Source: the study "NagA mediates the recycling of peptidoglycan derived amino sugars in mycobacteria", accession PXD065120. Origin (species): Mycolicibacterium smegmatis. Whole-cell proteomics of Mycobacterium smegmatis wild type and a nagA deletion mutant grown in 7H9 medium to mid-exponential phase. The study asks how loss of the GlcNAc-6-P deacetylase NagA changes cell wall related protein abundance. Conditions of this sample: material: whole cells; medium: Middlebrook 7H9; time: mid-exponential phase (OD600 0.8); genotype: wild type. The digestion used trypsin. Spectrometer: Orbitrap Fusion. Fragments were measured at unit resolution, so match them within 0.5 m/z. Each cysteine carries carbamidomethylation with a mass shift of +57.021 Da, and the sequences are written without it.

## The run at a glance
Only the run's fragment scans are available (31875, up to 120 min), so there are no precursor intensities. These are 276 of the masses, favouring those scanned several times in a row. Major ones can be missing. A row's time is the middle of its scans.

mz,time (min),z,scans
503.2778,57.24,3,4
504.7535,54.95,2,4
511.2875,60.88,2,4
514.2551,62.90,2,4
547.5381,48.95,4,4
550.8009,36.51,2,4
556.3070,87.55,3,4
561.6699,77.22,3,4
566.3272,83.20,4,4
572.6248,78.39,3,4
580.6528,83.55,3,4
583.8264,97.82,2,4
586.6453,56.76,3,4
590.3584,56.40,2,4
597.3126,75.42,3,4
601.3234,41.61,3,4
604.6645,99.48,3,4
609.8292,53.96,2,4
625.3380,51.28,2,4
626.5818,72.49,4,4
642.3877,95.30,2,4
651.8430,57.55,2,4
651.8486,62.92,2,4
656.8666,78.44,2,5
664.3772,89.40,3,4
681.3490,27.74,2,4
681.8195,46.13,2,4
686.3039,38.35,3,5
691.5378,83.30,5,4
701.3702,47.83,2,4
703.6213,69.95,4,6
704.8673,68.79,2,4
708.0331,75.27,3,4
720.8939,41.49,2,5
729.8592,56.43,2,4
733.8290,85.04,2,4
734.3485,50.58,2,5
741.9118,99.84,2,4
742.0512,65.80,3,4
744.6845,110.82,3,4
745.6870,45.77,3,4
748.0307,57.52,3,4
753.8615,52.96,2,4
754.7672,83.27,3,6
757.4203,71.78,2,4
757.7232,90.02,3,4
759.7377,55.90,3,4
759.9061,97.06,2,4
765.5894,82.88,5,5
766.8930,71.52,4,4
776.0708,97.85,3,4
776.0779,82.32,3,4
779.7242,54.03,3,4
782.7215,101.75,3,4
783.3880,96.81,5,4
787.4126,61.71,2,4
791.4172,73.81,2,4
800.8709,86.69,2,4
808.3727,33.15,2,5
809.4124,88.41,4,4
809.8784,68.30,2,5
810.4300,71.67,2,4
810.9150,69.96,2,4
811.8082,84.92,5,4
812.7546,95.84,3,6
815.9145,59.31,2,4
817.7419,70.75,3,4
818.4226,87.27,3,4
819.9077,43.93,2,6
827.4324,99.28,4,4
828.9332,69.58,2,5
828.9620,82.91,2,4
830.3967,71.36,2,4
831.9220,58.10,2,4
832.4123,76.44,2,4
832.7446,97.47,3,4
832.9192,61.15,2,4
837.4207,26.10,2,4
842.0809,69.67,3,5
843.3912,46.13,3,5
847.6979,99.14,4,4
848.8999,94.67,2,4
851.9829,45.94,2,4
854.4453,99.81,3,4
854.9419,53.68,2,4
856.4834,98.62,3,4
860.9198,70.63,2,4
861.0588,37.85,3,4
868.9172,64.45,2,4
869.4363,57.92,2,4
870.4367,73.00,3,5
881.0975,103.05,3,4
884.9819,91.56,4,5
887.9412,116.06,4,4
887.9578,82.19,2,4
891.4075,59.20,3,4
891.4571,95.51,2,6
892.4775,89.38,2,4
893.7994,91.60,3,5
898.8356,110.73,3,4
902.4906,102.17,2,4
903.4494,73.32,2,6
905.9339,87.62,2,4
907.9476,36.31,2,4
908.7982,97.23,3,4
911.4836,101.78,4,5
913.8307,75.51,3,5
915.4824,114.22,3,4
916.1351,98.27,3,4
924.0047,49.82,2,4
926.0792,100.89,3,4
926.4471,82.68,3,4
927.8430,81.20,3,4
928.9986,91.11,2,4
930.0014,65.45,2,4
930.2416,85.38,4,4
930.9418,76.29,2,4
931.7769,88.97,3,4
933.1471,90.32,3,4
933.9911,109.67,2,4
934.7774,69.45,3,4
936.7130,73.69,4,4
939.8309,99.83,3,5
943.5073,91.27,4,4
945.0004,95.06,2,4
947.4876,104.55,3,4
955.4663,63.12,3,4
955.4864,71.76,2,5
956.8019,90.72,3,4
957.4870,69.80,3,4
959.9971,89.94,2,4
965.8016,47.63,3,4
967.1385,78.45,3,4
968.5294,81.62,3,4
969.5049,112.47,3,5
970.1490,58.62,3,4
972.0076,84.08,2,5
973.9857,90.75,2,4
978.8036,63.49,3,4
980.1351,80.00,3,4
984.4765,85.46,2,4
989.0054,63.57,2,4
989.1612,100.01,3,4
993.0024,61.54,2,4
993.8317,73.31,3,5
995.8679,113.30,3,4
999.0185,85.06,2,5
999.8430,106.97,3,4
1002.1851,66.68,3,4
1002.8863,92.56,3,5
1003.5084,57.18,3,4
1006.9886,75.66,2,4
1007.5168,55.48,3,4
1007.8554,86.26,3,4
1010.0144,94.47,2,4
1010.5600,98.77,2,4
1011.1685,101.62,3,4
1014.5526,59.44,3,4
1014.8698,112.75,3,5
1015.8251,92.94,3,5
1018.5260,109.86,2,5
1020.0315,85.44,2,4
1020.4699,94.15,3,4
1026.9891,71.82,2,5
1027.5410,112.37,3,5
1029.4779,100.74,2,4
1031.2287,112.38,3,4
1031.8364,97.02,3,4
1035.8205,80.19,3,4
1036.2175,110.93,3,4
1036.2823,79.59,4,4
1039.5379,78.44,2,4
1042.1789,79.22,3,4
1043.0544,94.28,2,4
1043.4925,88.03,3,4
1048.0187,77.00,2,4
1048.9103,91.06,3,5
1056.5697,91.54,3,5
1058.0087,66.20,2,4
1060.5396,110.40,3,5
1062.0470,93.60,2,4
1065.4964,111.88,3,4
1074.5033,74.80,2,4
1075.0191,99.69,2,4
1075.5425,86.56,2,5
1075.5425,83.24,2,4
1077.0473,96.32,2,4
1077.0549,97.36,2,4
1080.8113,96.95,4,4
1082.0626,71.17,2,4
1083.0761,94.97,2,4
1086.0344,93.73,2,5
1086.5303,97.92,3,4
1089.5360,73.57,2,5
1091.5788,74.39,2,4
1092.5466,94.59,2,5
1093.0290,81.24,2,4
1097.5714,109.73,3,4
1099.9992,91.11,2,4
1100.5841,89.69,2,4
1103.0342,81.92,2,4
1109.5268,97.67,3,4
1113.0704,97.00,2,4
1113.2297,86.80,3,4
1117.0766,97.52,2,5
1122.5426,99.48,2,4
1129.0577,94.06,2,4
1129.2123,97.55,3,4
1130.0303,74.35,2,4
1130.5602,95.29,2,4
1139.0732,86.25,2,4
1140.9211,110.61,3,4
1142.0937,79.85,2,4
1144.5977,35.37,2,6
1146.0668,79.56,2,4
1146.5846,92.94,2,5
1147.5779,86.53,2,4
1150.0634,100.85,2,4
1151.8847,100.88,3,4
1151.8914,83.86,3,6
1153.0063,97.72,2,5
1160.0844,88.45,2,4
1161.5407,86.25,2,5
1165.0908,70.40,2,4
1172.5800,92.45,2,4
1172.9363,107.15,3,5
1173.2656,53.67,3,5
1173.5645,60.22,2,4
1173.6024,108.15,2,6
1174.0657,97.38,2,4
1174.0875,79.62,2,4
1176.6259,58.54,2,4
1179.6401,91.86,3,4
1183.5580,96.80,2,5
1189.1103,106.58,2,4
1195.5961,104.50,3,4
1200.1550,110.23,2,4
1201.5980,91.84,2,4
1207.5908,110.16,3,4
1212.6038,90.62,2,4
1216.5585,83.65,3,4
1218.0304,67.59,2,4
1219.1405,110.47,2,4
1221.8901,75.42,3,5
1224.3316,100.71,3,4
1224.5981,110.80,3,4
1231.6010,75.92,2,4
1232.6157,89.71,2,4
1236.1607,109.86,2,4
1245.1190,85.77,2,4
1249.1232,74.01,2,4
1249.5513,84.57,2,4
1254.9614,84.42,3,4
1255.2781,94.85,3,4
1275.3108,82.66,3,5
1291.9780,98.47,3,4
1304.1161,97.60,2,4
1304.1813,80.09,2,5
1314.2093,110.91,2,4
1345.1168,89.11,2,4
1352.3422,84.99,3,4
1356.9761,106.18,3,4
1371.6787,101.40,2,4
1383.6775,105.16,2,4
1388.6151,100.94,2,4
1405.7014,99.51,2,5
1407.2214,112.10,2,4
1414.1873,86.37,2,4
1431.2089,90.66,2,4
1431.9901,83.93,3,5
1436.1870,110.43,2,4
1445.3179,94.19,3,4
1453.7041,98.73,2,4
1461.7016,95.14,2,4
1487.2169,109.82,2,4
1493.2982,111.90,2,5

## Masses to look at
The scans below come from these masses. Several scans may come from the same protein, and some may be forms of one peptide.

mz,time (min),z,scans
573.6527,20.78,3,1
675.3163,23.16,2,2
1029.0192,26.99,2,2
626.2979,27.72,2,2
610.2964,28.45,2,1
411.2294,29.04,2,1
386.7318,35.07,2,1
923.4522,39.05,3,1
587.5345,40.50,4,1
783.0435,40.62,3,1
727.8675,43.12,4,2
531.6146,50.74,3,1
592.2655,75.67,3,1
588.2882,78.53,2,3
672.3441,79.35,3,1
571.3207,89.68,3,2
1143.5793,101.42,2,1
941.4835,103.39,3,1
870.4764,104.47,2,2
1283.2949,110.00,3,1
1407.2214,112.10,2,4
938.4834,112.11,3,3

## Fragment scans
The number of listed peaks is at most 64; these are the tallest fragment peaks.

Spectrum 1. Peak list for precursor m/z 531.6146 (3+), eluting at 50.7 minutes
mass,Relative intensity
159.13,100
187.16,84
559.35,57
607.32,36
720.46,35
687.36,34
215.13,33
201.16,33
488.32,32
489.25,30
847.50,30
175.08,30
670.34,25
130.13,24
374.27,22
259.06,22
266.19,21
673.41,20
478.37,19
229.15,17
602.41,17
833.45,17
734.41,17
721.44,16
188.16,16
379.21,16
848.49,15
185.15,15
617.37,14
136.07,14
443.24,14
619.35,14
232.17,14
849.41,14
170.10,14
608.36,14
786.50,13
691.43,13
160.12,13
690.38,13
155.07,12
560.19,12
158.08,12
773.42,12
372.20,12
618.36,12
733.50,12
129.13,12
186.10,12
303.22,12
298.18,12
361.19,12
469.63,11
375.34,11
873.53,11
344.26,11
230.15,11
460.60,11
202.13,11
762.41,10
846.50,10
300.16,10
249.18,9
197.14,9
Annotation:
175.08 → y1 +R
232.17 → y2 +G
303.22 → y3 +A
374.27 → y4 +A
488.32 → y5 +N
559.35 → y6 +A
687.36 → y7 +Q
344.26 → y7^2
873.53 → y8 +W
266.19 → b2 +HQ
379.21 → b3 +L
478.37 → b4 +V
607.32 → b5 +E
720.46 → b6 +I
215.13 → y2-NH3
249.18 → b2-NH3
159.13 → W immonium
560.19 → y6 iso1
608.36 → b5 iso1
721.44 → b6 iso1
ID: HQLVEIWQANAAGR
Estimated confidence: secure, 99%
From: Protocatechuate 3,4-dioxygenase, beta subunit (pcaH, A0QVK0)

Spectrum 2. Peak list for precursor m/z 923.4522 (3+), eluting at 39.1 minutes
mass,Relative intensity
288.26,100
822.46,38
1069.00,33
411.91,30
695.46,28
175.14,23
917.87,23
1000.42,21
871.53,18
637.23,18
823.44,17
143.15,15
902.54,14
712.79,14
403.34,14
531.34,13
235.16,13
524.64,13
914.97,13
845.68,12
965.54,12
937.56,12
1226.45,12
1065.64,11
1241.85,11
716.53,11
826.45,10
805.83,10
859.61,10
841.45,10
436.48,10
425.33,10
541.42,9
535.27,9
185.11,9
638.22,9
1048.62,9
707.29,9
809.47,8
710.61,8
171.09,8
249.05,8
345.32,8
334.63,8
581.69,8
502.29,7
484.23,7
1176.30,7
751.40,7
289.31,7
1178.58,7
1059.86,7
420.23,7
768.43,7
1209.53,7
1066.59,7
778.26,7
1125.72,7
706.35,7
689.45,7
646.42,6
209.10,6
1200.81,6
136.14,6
Annotation:
175.14 → y1 +R
288.26 → y2 +L
403.34 → y3 +D
531.34 → y4 +K
822.46 → y7 +GPH
411.91 → y7^2
937.56 → y8 +D
1065.64 → y9 +Q
1178.58 → y10 +L
768.43 → y13^2 +DQN
1000.42 → y17^2
1069.00 → y18^2 +H
712.79 → y18^3
1226.45 → y21^2 +TTI
171.09 → b2 +GL
841.45 → b8
1048.62 → y9-NH3
502.29 → b5-H2O
143.15 → a2
917.87 → p-H2O^3
136.14 → Y immonium
1066.59 → y9 iso1
ID: GLM(ox)TTIHAYTQDQNLQDGPHKDLR
Estimated confidence: secure, 99%
From: Glyceraldehyde-3-phosphate dehydrogenase (gapA, A0QWW2)

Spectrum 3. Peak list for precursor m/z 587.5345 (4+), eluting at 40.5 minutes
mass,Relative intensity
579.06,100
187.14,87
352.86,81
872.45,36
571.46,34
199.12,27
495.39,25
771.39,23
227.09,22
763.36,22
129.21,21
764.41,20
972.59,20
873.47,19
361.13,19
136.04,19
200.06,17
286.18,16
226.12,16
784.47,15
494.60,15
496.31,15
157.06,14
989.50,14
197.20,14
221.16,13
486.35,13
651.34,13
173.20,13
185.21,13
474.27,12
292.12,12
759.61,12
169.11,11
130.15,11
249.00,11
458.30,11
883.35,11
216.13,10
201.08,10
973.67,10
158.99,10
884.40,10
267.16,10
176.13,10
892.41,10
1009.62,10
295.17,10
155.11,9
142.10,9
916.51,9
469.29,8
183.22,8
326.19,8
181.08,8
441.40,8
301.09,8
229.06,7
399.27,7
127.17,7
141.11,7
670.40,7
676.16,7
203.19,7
Annotation:
361.13 → y3 +GER
181.08 → y3^2
474.27 → y4 +I
571.46 → y5 +P
771.39 → y7 +AE
872.45 → y8 +T
1009.62 → y9 +H
883.35 → b8
157.06 → y1-H2O
187.14 → a2
873.47 → y8 iso1
ID: DVAEHESDLTIQHTAEPIGER
Estimated confidence: probable, 90%
From: Protocatechuate 3,4-dioxygenase, beta subunit (pcaH, A0QVK0)

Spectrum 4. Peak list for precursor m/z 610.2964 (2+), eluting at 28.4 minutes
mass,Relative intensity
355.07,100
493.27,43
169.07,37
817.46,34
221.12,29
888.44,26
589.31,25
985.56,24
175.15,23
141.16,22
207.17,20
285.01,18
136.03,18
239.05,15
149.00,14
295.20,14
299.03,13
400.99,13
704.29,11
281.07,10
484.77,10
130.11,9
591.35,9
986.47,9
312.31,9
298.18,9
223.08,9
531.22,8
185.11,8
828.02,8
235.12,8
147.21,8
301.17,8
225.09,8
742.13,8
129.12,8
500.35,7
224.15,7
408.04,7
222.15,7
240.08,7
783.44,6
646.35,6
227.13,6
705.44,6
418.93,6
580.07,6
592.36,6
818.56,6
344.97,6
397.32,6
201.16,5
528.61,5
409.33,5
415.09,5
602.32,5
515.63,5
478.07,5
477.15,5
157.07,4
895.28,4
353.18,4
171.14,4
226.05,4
Annotation:
175.15 → y1 +R
312.31 → y2 +H
589.31 → y4 +NY
704.29 → y5 +D
817.46 → y6 +L
409.33 → y6^2
888.44 → y7 +A
985.56 → y8 +P
493.27 → y8^2
235.12 → b2 +YA
157.07 → y1-H2O
295.20 → y2-NH3
207.17 → a2
705.44 → y5 iso1
818.56 → y6 iso1
986.47 → y8 iso1
ID: YAPALDNYHR
Estimated confidence: secure, 99%
From: Ferritin-like domain-containing protein (MSMEG_1931, A0QTQ9)

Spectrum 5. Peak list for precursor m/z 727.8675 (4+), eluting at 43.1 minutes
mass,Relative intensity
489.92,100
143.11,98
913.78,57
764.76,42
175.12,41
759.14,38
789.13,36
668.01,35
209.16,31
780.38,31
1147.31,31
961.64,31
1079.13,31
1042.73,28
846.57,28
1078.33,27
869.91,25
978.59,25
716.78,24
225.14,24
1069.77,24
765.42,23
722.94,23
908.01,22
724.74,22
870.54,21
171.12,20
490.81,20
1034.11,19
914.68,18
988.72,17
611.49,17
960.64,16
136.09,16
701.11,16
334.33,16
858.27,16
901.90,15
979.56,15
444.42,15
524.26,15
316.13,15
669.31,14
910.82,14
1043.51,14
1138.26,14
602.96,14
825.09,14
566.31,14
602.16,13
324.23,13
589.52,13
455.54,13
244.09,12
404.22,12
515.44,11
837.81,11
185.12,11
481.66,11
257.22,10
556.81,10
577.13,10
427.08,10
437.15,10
Annotation:
175.12 → y1 +R
444.42 → y3 +LR
978.59 → y8
489.92 → y8^2
611.49 → y10^2 +QD
668.01 → y11^2 +L
789.13 → y13^2 +QN
846.57 → y14^2 +D
910.82 → y15^2 +Q
1042.73 → y17^2 +YT
1078.33 → y18^2 +A
764.76 → y19^3 +H
869.91 → y22^3 +TTI
913.78 → y23^3 +M
171.12 → b2 +GL
143.11 → a2
136.09 → Y immonium
979.56 → y8 iso1
ID: GLMTTIHAYTQDQNLQDGPHKDLRR
Estimated confidence: secure, 99%
From: Glyceraldehyde-3-phosphate dehydrogenase (gapA, A0QWW2)

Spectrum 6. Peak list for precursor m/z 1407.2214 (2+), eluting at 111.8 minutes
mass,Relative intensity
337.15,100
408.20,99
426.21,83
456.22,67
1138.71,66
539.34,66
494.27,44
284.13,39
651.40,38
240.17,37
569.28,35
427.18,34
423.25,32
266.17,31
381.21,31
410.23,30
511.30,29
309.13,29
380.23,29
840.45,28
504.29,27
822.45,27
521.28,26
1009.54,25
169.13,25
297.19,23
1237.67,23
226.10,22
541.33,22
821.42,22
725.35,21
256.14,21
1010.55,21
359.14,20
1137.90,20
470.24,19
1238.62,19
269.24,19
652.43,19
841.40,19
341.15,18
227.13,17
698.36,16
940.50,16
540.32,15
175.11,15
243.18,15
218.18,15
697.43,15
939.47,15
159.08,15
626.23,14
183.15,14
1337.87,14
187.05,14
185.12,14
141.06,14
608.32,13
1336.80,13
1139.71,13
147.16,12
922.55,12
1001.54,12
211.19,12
Annotation:
147.16 → y1 +K
218.18 → y2 +A
504.29 → y5 +TNA
651.40 → y6 +F
821.42 → y8 +GI
922.55 → y9 +T
1009.54 → y10 +S
1138.71 → y11 +E
1237.67 → y12 +V
1336.80 → y13 +V
187.05 → b2 +EG
284.13 → b3 +P
426.21 → b5 +AA
539.34 → b6 +L
822.45 → b8 +PW
169.13 → b2-H2O
266.17 → b3-H2O
337.15 → b4-H2O
408.20 → b5-H2O
521.28 → b6-H2O
256.14 → a3
511.30 → a6
608.32 → a7
540.32 → b6 iso1
652.43 → y6 iso1
1139.71 → y11 iso1
1238.62 → y12 iso1
ID: EGPAALPWGDLGVDVVVESTGIFTNAAK
Estimated confidence: secure, 99%
From: Glyceraldehyde-3-phosphate dehydrogenase (gapA, A0QWW2)

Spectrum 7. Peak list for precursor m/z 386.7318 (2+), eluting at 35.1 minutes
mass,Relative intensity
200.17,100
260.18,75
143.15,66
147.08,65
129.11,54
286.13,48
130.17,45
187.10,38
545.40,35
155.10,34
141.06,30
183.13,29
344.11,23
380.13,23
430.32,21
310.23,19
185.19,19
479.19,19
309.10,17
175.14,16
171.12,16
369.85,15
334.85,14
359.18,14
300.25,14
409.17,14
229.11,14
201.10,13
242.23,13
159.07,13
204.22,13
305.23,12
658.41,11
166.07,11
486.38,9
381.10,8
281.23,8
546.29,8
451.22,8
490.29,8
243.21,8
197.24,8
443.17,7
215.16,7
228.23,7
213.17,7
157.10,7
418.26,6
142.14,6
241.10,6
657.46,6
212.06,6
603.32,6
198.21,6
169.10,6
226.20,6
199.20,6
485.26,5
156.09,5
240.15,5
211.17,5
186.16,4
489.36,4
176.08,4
Annotation:
147.08 → y1 +K
260.18 → y2 +L
359.18 → y3 +V
430.32 → y4 +A
545.40 → y5 +D
658.41 → y6 +I
228.23 → b2 +NI
129.11 → y1-H2O
242.23 → y2-H2O
211.17 → b2-NH3
200.17 → a2
485.26 → a5
546.29 → y5 iso1
ID: NIDAVLK
Estimated confidence: secure, 99%
From: 2-keto-4-pentenoate hydratase (MSMEG_5940, A0R4S8)

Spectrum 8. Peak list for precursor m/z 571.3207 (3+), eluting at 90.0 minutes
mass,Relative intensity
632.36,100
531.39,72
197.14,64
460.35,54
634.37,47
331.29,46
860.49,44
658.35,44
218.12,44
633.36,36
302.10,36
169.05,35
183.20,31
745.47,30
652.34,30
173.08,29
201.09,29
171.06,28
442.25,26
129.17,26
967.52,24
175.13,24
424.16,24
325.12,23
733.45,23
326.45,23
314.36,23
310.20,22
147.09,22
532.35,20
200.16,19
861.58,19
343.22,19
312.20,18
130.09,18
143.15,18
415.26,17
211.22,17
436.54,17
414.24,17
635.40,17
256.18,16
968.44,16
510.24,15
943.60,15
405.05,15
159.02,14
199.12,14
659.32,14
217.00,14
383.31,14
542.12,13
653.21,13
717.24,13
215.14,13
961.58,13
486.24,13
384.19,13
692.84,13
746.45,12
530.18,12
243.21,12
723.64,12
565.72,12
Annotation:
147.09 → y1 +K
218.12 → y2 +A
331.29 → y3 +L
460.35 → y4 +E
531.39 → y5 +A
632.36 → y6 +T
745.47 → y7 +L
860.49 → y8 +D
961.58 → y9 +T
197.14 → b2 +VP
310.20 → b3 +I
652.34 → b7
967.52 → b10 +VTD
200.16 → y2-H2O
201.09 → y2-NH3
442.25 → y4-H2O
634.37 → b7-H2O
733.45 → b8-H2O
169.05 → a2
532.35 → y5 iso1
633.36 → y6 iso1
635.40 → b7-H2O iso1
653.21 → b7 iso1
746.45 → y7 iso1
861.58 → y8 iso1
968.44 → b10 iso1
ID: VPIPTGSVTDLTAELAK
Estimated confidence: secure, 99%
From: Glyceraldehyde-3-phosphate dehydrogenase (gapA, A0QWW2)

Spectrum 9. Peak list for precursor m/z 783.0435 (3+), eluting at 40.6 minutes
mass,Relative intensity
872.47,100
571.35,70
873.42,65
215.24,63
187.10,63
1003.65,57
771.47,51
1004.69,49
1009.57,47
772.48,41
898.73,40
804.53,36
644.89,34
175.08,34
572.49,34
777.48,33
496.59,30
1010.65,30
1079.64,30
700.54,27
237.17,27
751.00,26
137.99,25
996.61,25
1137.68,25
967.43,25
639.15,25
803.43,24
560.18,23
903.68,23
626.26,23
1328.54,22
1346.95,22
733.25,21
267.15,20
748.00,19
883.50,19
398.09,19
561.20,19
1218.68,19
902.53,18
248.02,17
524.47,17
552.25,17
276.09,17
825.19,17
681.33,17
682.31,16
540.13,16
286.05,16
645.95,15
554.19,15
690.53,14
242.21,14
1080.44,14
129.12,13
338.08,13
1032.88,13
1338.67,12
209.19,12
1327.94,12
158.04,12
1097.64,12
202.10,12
The same neutral mass as scan 3, at another charge and at about the same time. The peaks in common include that scan's b8, y5, y7, y8 and y9.
Annotation:
175.08 → y1 +R
571.35 → y5
700.54 → y6 +E
771.47 → y7 +A
872.47 → y8 +T
1009.57 → y9 +H
1137.68 → y10 +Q
626.26 → y11^2 +I
733.25 → y13^2 +LT
898.73 → y16^2 +ESD
967.43 → y17^2 +H
215.24 → b2 +DV
552.25 → b5 +AEH
681.33 → b6 +E
883.50 → b8 +SD
996.61 → b9 +L
1097.64 → b10 +T
1338.67 → b12 +IQ
187.10 → a2
777.48 → p-H2O^3
572.49 → y5 iso1
873.42 → y8 iso1
1010.65 → y9 iso1
ID: DVAEHESDLTIQHTAEPIGER
Estimated confidence: secure, 99%
From: Protocatechuate 3,4-dioxygenase, beta subunit (pcaH, A0QVK0)

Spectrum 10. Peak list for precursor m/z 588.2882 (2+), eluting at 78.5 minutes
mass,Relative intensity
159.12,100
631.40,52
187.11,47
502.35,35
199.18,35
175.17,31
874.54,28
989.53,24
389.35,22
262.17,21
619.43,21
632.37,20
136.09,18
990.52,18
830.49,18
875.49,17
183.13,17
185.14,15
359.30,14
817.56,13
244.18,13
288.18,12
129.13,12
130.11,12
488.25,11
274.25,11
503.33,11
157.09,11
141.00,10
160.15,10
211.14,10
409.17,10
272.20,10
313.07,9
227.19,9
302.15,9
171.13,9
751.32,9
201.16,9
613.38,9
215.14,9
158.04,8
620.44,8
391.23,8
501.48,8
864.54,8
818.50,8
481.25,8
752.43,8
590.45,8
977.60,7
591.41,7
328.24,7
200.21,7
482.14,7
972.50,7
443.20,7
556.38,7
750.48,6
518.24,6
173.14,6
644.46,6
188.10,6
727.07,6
Annotation:
175.17 → y1 +R
288.18 → y2 +L
389.35 → y3 +T
502.35 → y4 +L
631.40 → y5 +E
817.56 → y6 +W
874.54 → y7 +G
989.53 → y8 +D
187.11 → b2 +DA
302.15 → b3 +D
359.30 → b4 +G
157.09 → y1-H2O
613.38 → y5-H2O
972.50 → y8-NH3
274.25 → a3
503.33 → y4 iso1
632.37 → y5 iso1
818.50 → y6 iso1
875.49 → y7 iso1
990.52 → y8 iso1
ID: DADGWELTLR
Estimated confidence: secure, 99%
From: MaoC-like dehydratase (MSMEI_0364, I7F5F7)

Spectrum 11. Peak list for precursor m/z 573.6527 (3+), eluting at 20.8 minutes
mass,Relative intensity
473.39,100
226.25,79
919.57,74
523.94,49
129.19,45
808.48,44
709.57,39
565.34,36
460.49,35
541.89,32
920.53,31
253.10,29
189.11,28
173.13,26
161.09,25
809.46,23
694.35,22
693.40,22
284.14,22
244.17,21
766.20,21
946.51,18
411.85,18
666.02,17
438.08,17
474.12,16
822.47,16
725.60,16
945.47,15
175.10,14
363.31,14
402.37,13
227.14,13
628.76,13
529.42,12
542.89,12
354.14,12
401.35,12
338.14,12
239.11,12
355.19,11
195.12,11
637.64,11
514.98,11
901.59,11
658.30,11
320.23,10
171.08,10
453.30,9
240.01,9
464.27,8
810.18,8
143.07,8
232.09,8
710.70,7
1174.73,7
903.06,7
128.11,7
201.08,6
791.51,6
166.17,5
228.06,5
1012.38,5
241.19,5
Annotation:
244.17 → y2 +PK
725.60 → y6
363.31 → y6^2
822.47 → y7 +P
411.85 → y7^2
919.57 → y8 +P
460.49 → y8^2
637.64 → y11^2 +EPK
709.57 → y13^2 +SG
473.39 → y13^3
766.20 → y14^2 +L
189.11 → b2 +TS
129.19 → y1-H2O
226.25 → y2-H2O
354.14 → y3-H2O
171.08 → b2-H2O
284.14 → b3-H2O
161.09 → a2
920.53 → y8 iso1
ID: TSLSGEPKPPPQKQPK
Estimated confidence: secure, 99%
From: MaoC-like dehydratase (MSMEI_0364, I7F5F7)

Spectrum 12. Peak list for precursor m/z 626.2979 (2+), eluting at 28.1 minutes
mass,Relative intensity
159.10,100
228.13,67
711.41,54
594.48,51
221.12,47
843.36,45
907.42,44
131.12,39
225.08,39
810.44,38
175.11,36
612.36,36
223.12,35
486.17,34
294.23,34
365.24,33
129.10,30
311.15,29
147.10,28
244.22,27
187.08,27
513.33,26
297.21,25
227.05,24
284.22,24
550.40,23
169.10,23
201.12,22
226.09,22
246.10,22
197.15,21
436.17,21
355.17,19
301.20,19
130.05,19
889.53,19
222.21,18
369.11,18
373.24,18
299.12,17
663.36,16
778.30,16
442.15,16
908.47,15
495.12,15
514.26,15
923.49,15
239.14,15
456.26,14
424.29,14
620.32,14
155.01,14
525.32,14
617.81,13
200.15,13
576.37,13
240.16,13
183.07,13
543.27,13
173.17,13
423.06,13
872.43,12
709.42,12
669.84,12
Annotation:
147.10 → y1 +K
294.23 → y2 +M(ox)
365.24 → y3 +A
436.17 → y4 +A
550.40 → y5 +N
663.36 → y6 +I
778.30 → y7 +D
907.42 → y8 +E
159.10 → b2 +SA
246.10 → b3 +S
129.10 → y1-H2O
228.13 → b3-H2O
456.26 → b5-H2O
131.12 → a2
908.47 → y8 iso1
ID: SASVEDINAAM(ox)K
Estimated confidence: secure, 99%
From: Glyceraldehyde-3-phosphate dehydrogenase (gapA, A0QWW2)

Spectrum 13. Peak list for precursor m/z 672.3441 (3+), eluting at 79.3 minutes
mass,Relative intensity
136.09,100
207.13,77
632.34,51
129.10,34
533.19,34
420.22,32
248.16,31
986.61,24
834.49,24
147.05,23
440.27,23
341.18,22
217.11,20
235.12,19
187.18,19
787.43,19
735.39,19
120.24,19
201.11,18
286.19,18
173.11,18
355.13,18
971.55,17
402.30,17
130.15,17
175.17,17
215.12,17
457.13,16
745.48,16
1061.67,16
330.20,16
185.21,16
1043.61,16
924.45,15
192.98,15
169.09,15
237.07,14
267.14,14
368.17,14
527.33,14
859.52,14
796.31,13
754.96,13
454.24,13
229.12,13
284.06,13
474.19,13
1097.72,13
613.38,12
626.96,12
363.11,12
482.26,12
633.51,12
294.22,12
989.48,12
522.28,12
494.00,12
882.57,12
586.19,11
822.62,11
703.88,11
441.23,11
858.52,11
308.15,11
Annotation:
147.05 → y1 +K
248.16 → y2 +T
363.11 → y3 +D
420.22 → y4 +G
533.19 → y5 +I
267.14 → y5^2
632.34 → y6 +V
745.48 → y7 +I
454.24 → b4
882.57 → b8
129.10 → y1-H2O
735.39 → b7-H2O
626.96 → b12-H2O^2
633.51 → y6 iso1
ID: LPQDVSLEGDDTIVIGDTK
Estimated confidence: secure, 99%
From: Glyceraldehyde-3-phosphate dehydrogenase (gapA, A0QWW2)

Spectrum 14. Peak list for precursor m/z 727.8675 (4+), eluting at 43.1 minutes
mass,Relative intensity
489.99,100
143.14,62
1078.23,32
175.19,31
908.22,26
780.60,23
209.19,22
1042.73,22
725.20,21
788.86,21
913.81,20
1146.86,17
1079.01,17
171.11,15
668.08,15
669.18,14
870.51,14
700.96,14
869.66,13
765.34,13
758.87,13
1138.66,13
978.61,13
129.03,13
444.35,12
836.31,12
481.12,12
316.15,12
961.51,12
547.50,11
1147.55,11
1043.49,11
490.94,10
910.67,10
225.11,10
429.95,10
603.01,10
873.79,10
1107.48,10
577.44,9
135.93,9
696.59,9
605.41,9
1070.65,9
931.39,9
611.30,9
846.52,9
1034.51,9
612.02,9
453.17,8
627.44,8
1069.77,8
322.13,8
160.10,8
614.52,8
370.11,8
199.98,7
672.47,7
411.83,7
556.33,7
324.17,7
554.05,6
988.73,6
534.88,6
Same precursor as scan 5 and at about the same time. The peaks in common include scan 5's y8^2, y11^2, y13^2, y14^2, y15^2, y17^2, y18^2 and y23^3.
Annotation:
175.19 → y1 +R
444.35 → y3 +LR
978.61 → y8
489.99 → y8^2
547.50 → y9^2 +D
668.08 → y11^2 +LQ
725.20 → y12^2 +N
788.86 → y13^2 +Q
846.52 → y14^2 +D
910.67 → y15^2 +Q
1042.73 → y17^2 +YT
1078.23 → y18^2 +A
1146.86 → y19^2 +H
913.81 → y23^3
171.11 → b2 +GL
988.73 → b9
143.14 → a2
135.93 → Y immonium
ID: GLMTTIHAYTQDQNLQDGPHKDLRR
Estimated confidence: secure, 99%
From: Glyceraldehyde-3-phosphate dehydrogenase (gapA, A0QWW2)

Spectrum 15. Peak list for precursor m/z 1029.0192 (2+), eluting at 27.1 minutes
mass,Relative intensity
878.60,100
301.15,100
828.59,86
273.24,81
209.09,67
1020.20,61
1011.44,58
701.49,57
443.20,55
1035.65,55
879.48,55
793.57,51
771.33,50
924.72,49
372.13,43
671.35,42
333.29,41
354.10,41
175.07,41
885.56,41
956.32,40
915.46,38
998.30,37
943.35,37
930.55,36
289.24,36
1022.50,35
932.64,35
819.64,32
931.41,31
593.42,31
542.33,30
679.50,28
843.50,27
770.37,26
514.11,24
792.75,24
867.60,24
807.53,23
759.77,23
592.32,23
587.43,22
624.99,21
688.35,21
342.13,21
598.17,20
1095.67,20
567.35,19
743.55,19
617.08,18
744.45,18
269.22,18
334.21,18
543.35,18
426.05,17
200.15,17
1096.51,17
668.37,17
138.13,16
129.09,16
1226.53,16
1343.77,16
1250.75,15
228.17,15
Annotation:
289.24 → y3 +AAK
587.43 → y6 +NAI
688.35 → y7 +T
1035.65 → y10 +PIH
701.49 → y13^2 +DHN
843.50 → y17^2
301.15 → b2 +HY
372.13 → b3 +A
443.20 → b4 +A
542.33 → b5 +V
771.33 → b8 +GGD
1022.50 → b10 +HN
828.59 → b16^2
129.09 → y1-H2O
200.15 → y2-H2O
807.53 → y8-H2O
354.10 → b3-H2O
273.24 → a2
1020.20 → p-H2O^2
ID: HYAAVGGDHNPIHTNAIAAK
Estimated confidence: secure, 99%
From: MaoC-like dehydratase (MSMEI_0364, I7F5F7)

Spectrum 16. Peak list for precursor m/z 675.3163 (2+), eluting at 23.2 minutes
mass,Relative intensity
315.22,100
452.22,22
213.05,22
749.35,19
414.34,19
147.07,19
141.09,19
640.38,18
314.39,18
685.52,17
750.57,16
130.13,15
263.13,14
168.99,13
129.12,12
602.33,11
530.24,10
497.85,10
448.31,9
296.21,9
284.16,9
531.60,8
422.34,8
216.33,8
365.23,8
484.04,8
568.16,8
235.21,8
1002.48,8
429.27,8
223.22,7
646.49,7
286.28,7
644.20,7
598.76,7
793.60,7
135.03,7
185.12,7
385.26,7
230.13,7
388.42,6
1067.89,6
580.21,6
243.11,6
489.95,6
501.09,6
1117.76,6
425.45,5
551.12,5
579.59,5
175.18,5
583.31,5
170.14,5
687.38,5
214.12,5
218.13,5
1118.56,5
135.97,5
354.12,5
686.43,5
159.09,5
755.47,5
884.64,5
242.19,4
Annotation:
147.07 → y1 +K
365.23 → y3 +AM(ox)
452.22 → y4 +S
551.12 → y5 +V
749.35 → y7 +PT
168.99 → b2 +AP
284.16 → b3 +D
385.26 → b4 +T
129.12 → y1-H2O
130.13 → y1-NH3
583.31 → b6-H2O
141.09 → a2
ID: APDTTDPTVSAM(ox)K
Estimated confidence: secure, 99%
From: Trehalose monomycolate exporter MmpL3 (mmpL3, A0QP27)

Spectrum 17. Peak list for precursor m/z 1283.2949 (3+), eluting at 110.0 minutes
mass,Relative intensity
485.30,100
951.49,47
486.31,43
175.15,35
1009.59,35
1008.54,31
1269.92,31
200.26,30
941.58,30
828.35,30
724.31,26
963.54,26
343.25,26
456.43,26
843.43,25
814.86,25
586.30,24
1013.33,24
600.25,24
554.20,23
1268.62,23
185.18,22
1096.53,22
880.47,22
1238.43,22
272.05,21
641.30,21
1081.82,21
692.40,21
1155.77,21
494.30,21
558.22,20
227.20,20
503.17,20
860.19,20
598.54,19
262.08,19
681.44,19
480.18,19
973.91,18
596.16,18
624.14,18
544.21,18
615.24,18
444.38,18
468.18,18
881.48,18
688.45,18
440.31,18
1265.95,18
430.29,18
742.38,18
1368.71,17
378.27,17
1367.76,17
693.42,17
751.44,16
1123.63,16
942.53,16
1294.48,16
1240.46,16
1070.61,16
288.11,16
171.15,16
Annotation: none made
ID: unidentified

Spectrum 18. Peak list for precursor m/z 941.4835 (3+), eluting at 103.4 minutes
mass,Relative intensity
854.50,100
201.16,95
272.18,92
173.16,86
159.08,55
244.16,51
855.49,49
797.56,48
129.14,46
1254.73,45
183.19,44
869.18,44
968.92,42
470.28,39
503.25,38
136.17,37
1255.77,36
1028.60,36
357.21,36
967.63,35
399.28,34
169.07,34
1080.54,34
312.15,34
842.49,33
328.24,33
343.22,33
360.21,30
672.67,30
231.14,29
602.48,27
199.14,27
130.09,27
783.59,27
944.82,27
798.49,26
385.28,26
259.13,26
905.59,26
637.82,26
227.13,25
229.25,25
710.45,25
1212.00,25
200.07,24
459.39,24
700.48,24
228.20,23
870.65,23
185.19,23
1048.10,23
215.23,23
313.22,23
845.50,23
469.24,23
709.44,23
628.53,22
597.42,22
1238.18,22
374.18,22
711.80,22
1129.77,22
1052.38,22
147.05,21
Annotation:
147.05 → y1 +K
503.25 → y4 +GWL
602.48 → y5 +V
845.50 → y7 +GW
905.59 → y15^2
201.16 → b2 +VT
129.14 → y1-H2O
1238.18 → y21-H2O^2
312.15 → b3-H2O
173.16 → a2
459.39 → b4 or b12-H2O^3
159.08 → W immonium
ID: VTEELDQVVKDHEDQIVGWVGWLK
Estimated confidence: probable, 90%
From: Trehalose monomycolate exporter MmpL3 (mmpL3, A0QP27)

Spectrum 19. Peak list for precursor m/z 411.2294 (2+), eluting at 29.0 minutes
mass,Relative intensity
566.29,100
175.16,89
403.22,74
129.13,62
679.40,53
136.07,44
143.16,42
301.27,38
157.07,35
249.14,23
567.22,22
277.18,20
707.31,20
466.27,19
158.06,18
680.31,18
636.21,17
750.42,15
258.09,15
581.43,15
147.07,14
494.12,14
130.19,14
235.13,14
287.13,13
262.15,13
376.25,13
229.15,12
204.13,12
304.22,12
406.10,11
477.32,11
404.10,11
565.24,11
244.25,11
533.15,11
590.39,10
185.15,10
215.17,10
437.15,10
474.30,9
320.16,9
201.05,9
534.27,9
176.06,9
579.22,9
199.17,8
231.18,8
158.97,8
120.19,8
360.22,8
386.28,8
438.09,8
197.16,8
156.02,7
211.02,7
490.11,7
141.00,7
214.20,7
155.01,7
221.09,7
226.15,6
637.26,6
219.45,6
Annotation:
175.16 → y1 +R
304.22 → y2 +E
403.22 → y3 +V
566.29 → y4 +Y
679.40 → y5 +L
750.42 → y6 +A
143.16 → b2 +AA
157.07 → y1-H2O
287.13 → y2-NH3
136.07 → Y immonium
404.10 → y3 iso1
567.22 → y4 iso1
680.31 → y5 iso1
ID: AALYVER
Estimated confidence: secure, 99%
From: MaoC-like dehydratase (MSMEI_0364, I7F5F7)

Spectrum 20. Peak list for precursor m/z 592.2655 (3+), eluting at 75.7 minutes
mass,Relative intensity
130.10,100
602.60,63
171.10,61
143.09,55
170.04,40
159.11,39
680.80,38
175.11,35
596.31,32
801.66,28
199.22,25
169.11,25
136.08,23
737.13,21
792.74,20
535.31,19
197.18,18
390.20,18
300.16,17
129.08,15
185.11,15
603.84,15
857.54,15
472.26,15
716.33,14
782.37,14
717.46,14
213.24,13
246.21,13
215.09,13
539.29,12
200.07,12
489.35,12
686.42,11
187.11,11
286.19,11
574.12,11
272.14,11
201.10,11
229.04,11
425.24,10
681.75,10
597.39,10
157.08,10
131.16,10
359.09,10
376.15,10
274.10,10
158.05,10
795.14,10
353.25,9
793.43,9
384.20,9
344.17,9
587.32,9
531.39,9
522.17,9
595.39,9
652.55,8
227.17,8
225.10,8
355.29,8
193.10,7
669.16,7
Annotation:
175.11 → y1 +R
376.15 → y3 +SN
539.29 → y4 +Y
596.31 → y5 +G
782.37 → y6 +W
652.55 → y10^2
199.22 → b2 +VV
286.19 → b3 +S
472.26 → b4 +W
157.08 → y1-H2O
272.14 → y2-NH3
171.10 → a2
136.08 → Y immonium
159.11 → W immonium
597.39 → y5 iso1
ID: VVSWYDNEWGYSNR
Estimated confidence: secure, 99%
From: Glyceraldehyde-3-phosphate dehydrogenase (gapA, A0QWW2)

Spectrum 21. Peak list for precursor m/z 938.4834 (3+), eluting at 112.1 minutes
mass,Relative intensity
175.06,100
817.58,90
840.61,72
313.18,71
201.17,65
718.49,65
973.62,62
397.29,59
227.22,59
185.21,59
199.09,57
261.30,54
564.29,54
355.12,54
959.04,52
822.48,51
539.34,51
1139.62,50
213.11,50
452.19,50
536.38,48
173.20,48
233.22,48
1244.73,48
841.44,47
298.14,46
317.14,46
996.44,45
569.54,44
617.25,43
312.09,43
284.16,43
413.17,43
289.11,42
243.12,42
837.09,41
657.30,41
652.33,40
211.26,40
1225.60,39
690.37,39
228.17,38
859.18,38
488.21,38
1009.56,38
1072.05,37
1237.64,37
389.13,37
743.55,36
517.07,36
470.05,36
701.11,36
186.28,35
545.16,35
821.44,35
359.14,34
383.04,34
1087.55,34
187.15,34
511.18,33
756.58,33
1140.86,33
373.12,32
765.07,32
Same neutral mass as scan 6, in a different charge state and at about the same time. Shared peaks include scan 6's b3, b6, b8, y8, y10 and y12.
Annotation:
289.11 → y3 +AAK
821.44 → y8
1009.56 → y10 +ST
1237.64 → y12 +VE
718.49 → y14^2 +VV
996.44 → y20^2
284.16 → b3 +EGP
355.12 → b4 +A
539.34 → b6 +AL
822.48 → b8 +PW
ID: EGPAALPWGDLGVDVVVESTGIFTNAAK
Estimated confidence: probable, 90%
From: Glyceraldehyde-3-phosphate dehydrogenase (gapA, A0QWW2)

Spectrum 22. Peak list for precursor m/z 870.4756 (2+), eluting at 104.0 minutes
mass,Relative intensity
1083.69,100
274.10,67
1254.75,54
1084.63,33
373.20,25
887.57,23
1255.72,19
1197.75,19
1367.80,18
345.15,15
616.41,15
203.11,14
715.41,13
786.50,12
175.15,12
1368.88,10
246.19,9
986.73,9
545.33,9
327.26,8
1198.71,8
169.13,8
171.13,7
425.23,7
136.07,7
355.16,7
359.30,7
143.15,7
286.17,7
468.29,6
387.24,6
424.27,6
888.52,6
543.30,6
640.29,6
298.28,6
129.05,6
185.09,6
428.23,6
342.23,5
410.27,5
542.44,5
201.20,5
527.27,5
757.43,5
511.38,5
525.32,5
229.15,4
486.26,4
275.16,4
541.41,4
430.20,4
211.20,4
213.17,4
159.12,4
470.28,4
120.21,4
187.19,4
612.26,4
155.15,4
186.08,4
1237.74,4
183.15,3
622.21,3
Annotation:
359.30 → y3 +LAR
545.33 → y4 +W
616.41 → y5 +A
715.41 → y6 +V
786.50 → y7 +A
887.57 → y8 +T
986.73 → y9 +V
1083.69 → y10 +P
542.44 → y10^2
1197.75 → y11 +N
1254.75 → y12 +G
1367.80 → y13 +L
203.11 → b2 +SD
274.10 → b3 +A
373.20 → b4 +V
486.26 → b5 +L
543.30 → b6 +G
229.15 → y2-NH3
342.23 → y3-NH3
527.27 → y4-H2O
1237.74 → y12-NH3
185.09 → b2-H2O
355.16 → b4-H2O
468.29 → b5-H2O
525.32 → b6-H2O
640.29 → b7-NH3
345.15 → a4
175.15 → y1 or a2
246.19 → y2 or a3
159.12 → W immonium
888.52 → y8 iso1
1084.63 → y10 iso1
1198.71 → y11 iso1
1255.72 → y12 iso1
1368.88 → y13 iso1
ID: SDAVLGNPVTAVAWLAR
Estimated confidence: secure, 99%
From: 2-keto-4-pentenoate hydratase (MSMEG_5940, A0R4S8)

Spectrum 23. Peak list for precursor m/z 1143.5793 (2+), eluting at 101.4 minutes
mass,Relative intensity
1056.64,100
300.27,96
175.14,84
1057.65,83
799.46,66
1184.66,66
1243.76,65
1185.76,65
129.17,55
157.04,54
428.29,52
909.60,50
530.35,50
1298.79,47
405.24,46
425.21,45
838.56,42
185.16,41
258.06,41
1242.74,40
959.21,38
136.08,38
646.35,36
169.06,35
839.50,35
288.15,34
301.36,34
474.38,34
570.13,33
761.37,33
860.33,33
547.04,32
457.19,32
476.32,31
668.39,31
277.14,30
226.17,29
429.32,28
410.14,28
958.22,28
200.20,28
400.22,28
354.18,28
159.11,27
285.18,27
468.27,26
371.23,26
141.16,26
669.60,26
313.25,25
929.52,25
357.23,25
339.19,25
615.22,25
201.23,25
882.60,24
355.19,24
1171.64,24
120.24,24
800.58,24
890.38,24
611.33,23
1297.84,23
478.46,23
Annotation:
175.14 → y1 +R
288.15 → y2 +L
425.21 → y3 +H
611.33 → y5 +SV
668.39 → y6 +G
838.56 → y8 +GL
909.60 → y9 +A
1056.64 → y10 +F
1171.64 → y11 +D
1242.74 → y12 +A
185.16 → b2 +AI
300.27 → b3 +D
371.23 → b4 +A
468.27 → b5 +P
354.18 → b4-NH3
157.04 → a2 or y1-H2O
120.24 → F immonium
1057.65 → y10 iso1
ID: AIDAPAGSDFVADFAGLGSVHLR
Estimated confidence: secure, 99%
From: 2-keto-4-pentenoate hydratase (MSMEG_5940, A0R4S8)

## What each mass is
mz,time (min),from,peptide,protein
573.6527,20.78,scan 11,TSLSGEPKPPPQKQPK,MaoC-like dehydratase (I7F5F7)
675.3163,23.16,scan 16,APDTTDPTVSAM(ox)K,mmpL3
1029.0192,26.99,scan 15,HYAAVGGDHNPIHTNAIAAK,MaoC-like dehydratase (I7F5F7)
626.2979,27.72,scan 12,SASVEDINAAM(ox)K,gapA
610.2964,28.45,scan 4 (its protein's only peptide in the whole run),YAPALDNYHR,Ferritin-like domain-containing protein (A0QTQ9) (rests on one peptide)
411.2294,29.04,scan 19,AALYVER,MaoC-like dehydratase (I7F5F7)
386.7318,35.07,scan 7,NIDAVLK,2-keto-4-pentenoate hydratase (A0R4S8)
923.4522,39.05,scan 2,GLM(ox)TTIHAYTQDQNLQDGPHKDLR,gapA
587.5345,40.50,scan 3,DVAEHESDLTIQHTAEPIGER,pcaH
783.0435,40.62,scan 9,DVAEHESDLTIQHTAEPIGER,pcaH
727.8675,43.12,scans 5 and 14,GLMTTIHAYTQDQNLQDGPHKDLRR,gapA
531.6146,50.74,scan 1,HQLVEIWQANAAGR,pcaH
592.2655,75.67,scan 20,VVSWYDNEWGYSNR,gapA
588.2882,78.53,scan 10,DADGWELTLR,MaoC-like dehydratase (I7F5F7)
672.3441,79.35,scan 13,LPQDVSLEGDDTIVIGDTK,gapA
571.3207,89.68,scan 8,VPIPTGSVTDLTAELAK,gapA
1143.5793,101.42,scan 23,AIDAPAGSDFVADFAGLGSVHLR,2-keto-4-pentenoate hydratase (A0R4S8)
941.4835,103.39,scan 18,VTEELDQVVKDHEDQIVGWVGWLK,mmpL3
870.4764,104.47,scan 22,SDAVLGNPVTAVAWLAR,2-keto-4-pentenoate hydratase (A0R4S8)
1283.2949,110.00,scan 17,unlabelled,-
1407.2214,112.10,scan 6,EGPAALPWGDLGVDVVVESTGIFTNAAK,gapA
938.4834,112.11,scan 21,EGPAALPWGDLGVDVVVESTGIFTNAAK,gapA

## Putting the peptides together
- Scans 1, 3 and 9: 2 peptides of Protocatechuate 3,4-dioxygenase, beta subunit (pcaH, A0QVK0). These scans cover residues 68-88 and 105-118 of its 248 residues.
- Scans 2, 5, 6, 8, 12, 13, 14, 20 and 21: 7 peptides of Glyceraldehyde-3-phosphate dehydrogenase (gapA, A0QWW2). These scans cover residues 60-78, 86-113, 180-204, 241-269 and 315-328 of its 340 residues.
- Scans 7, 22 and 23: 3 peptides of 2-keto-4-pentenoate hydratase (MSMEG_5940, A0R4S8). These scans cover residues 181-187, 198-214 and 237-259 of its 261 residues.
- Scans 10, 11, 15 and 19: 4 peptides of MaoC-like dehydratase (MSMEI_0364, I7F5F7). These scans cover residues 156-171, 188-207 and 253-269 of its 285 residues.
- Scans 16 and 18: 2 peptides of Trehalose monomycolate exporter MmpL3 (mmpL3, A0QP27). These scans cover residues 90-126 of its 1013 residues.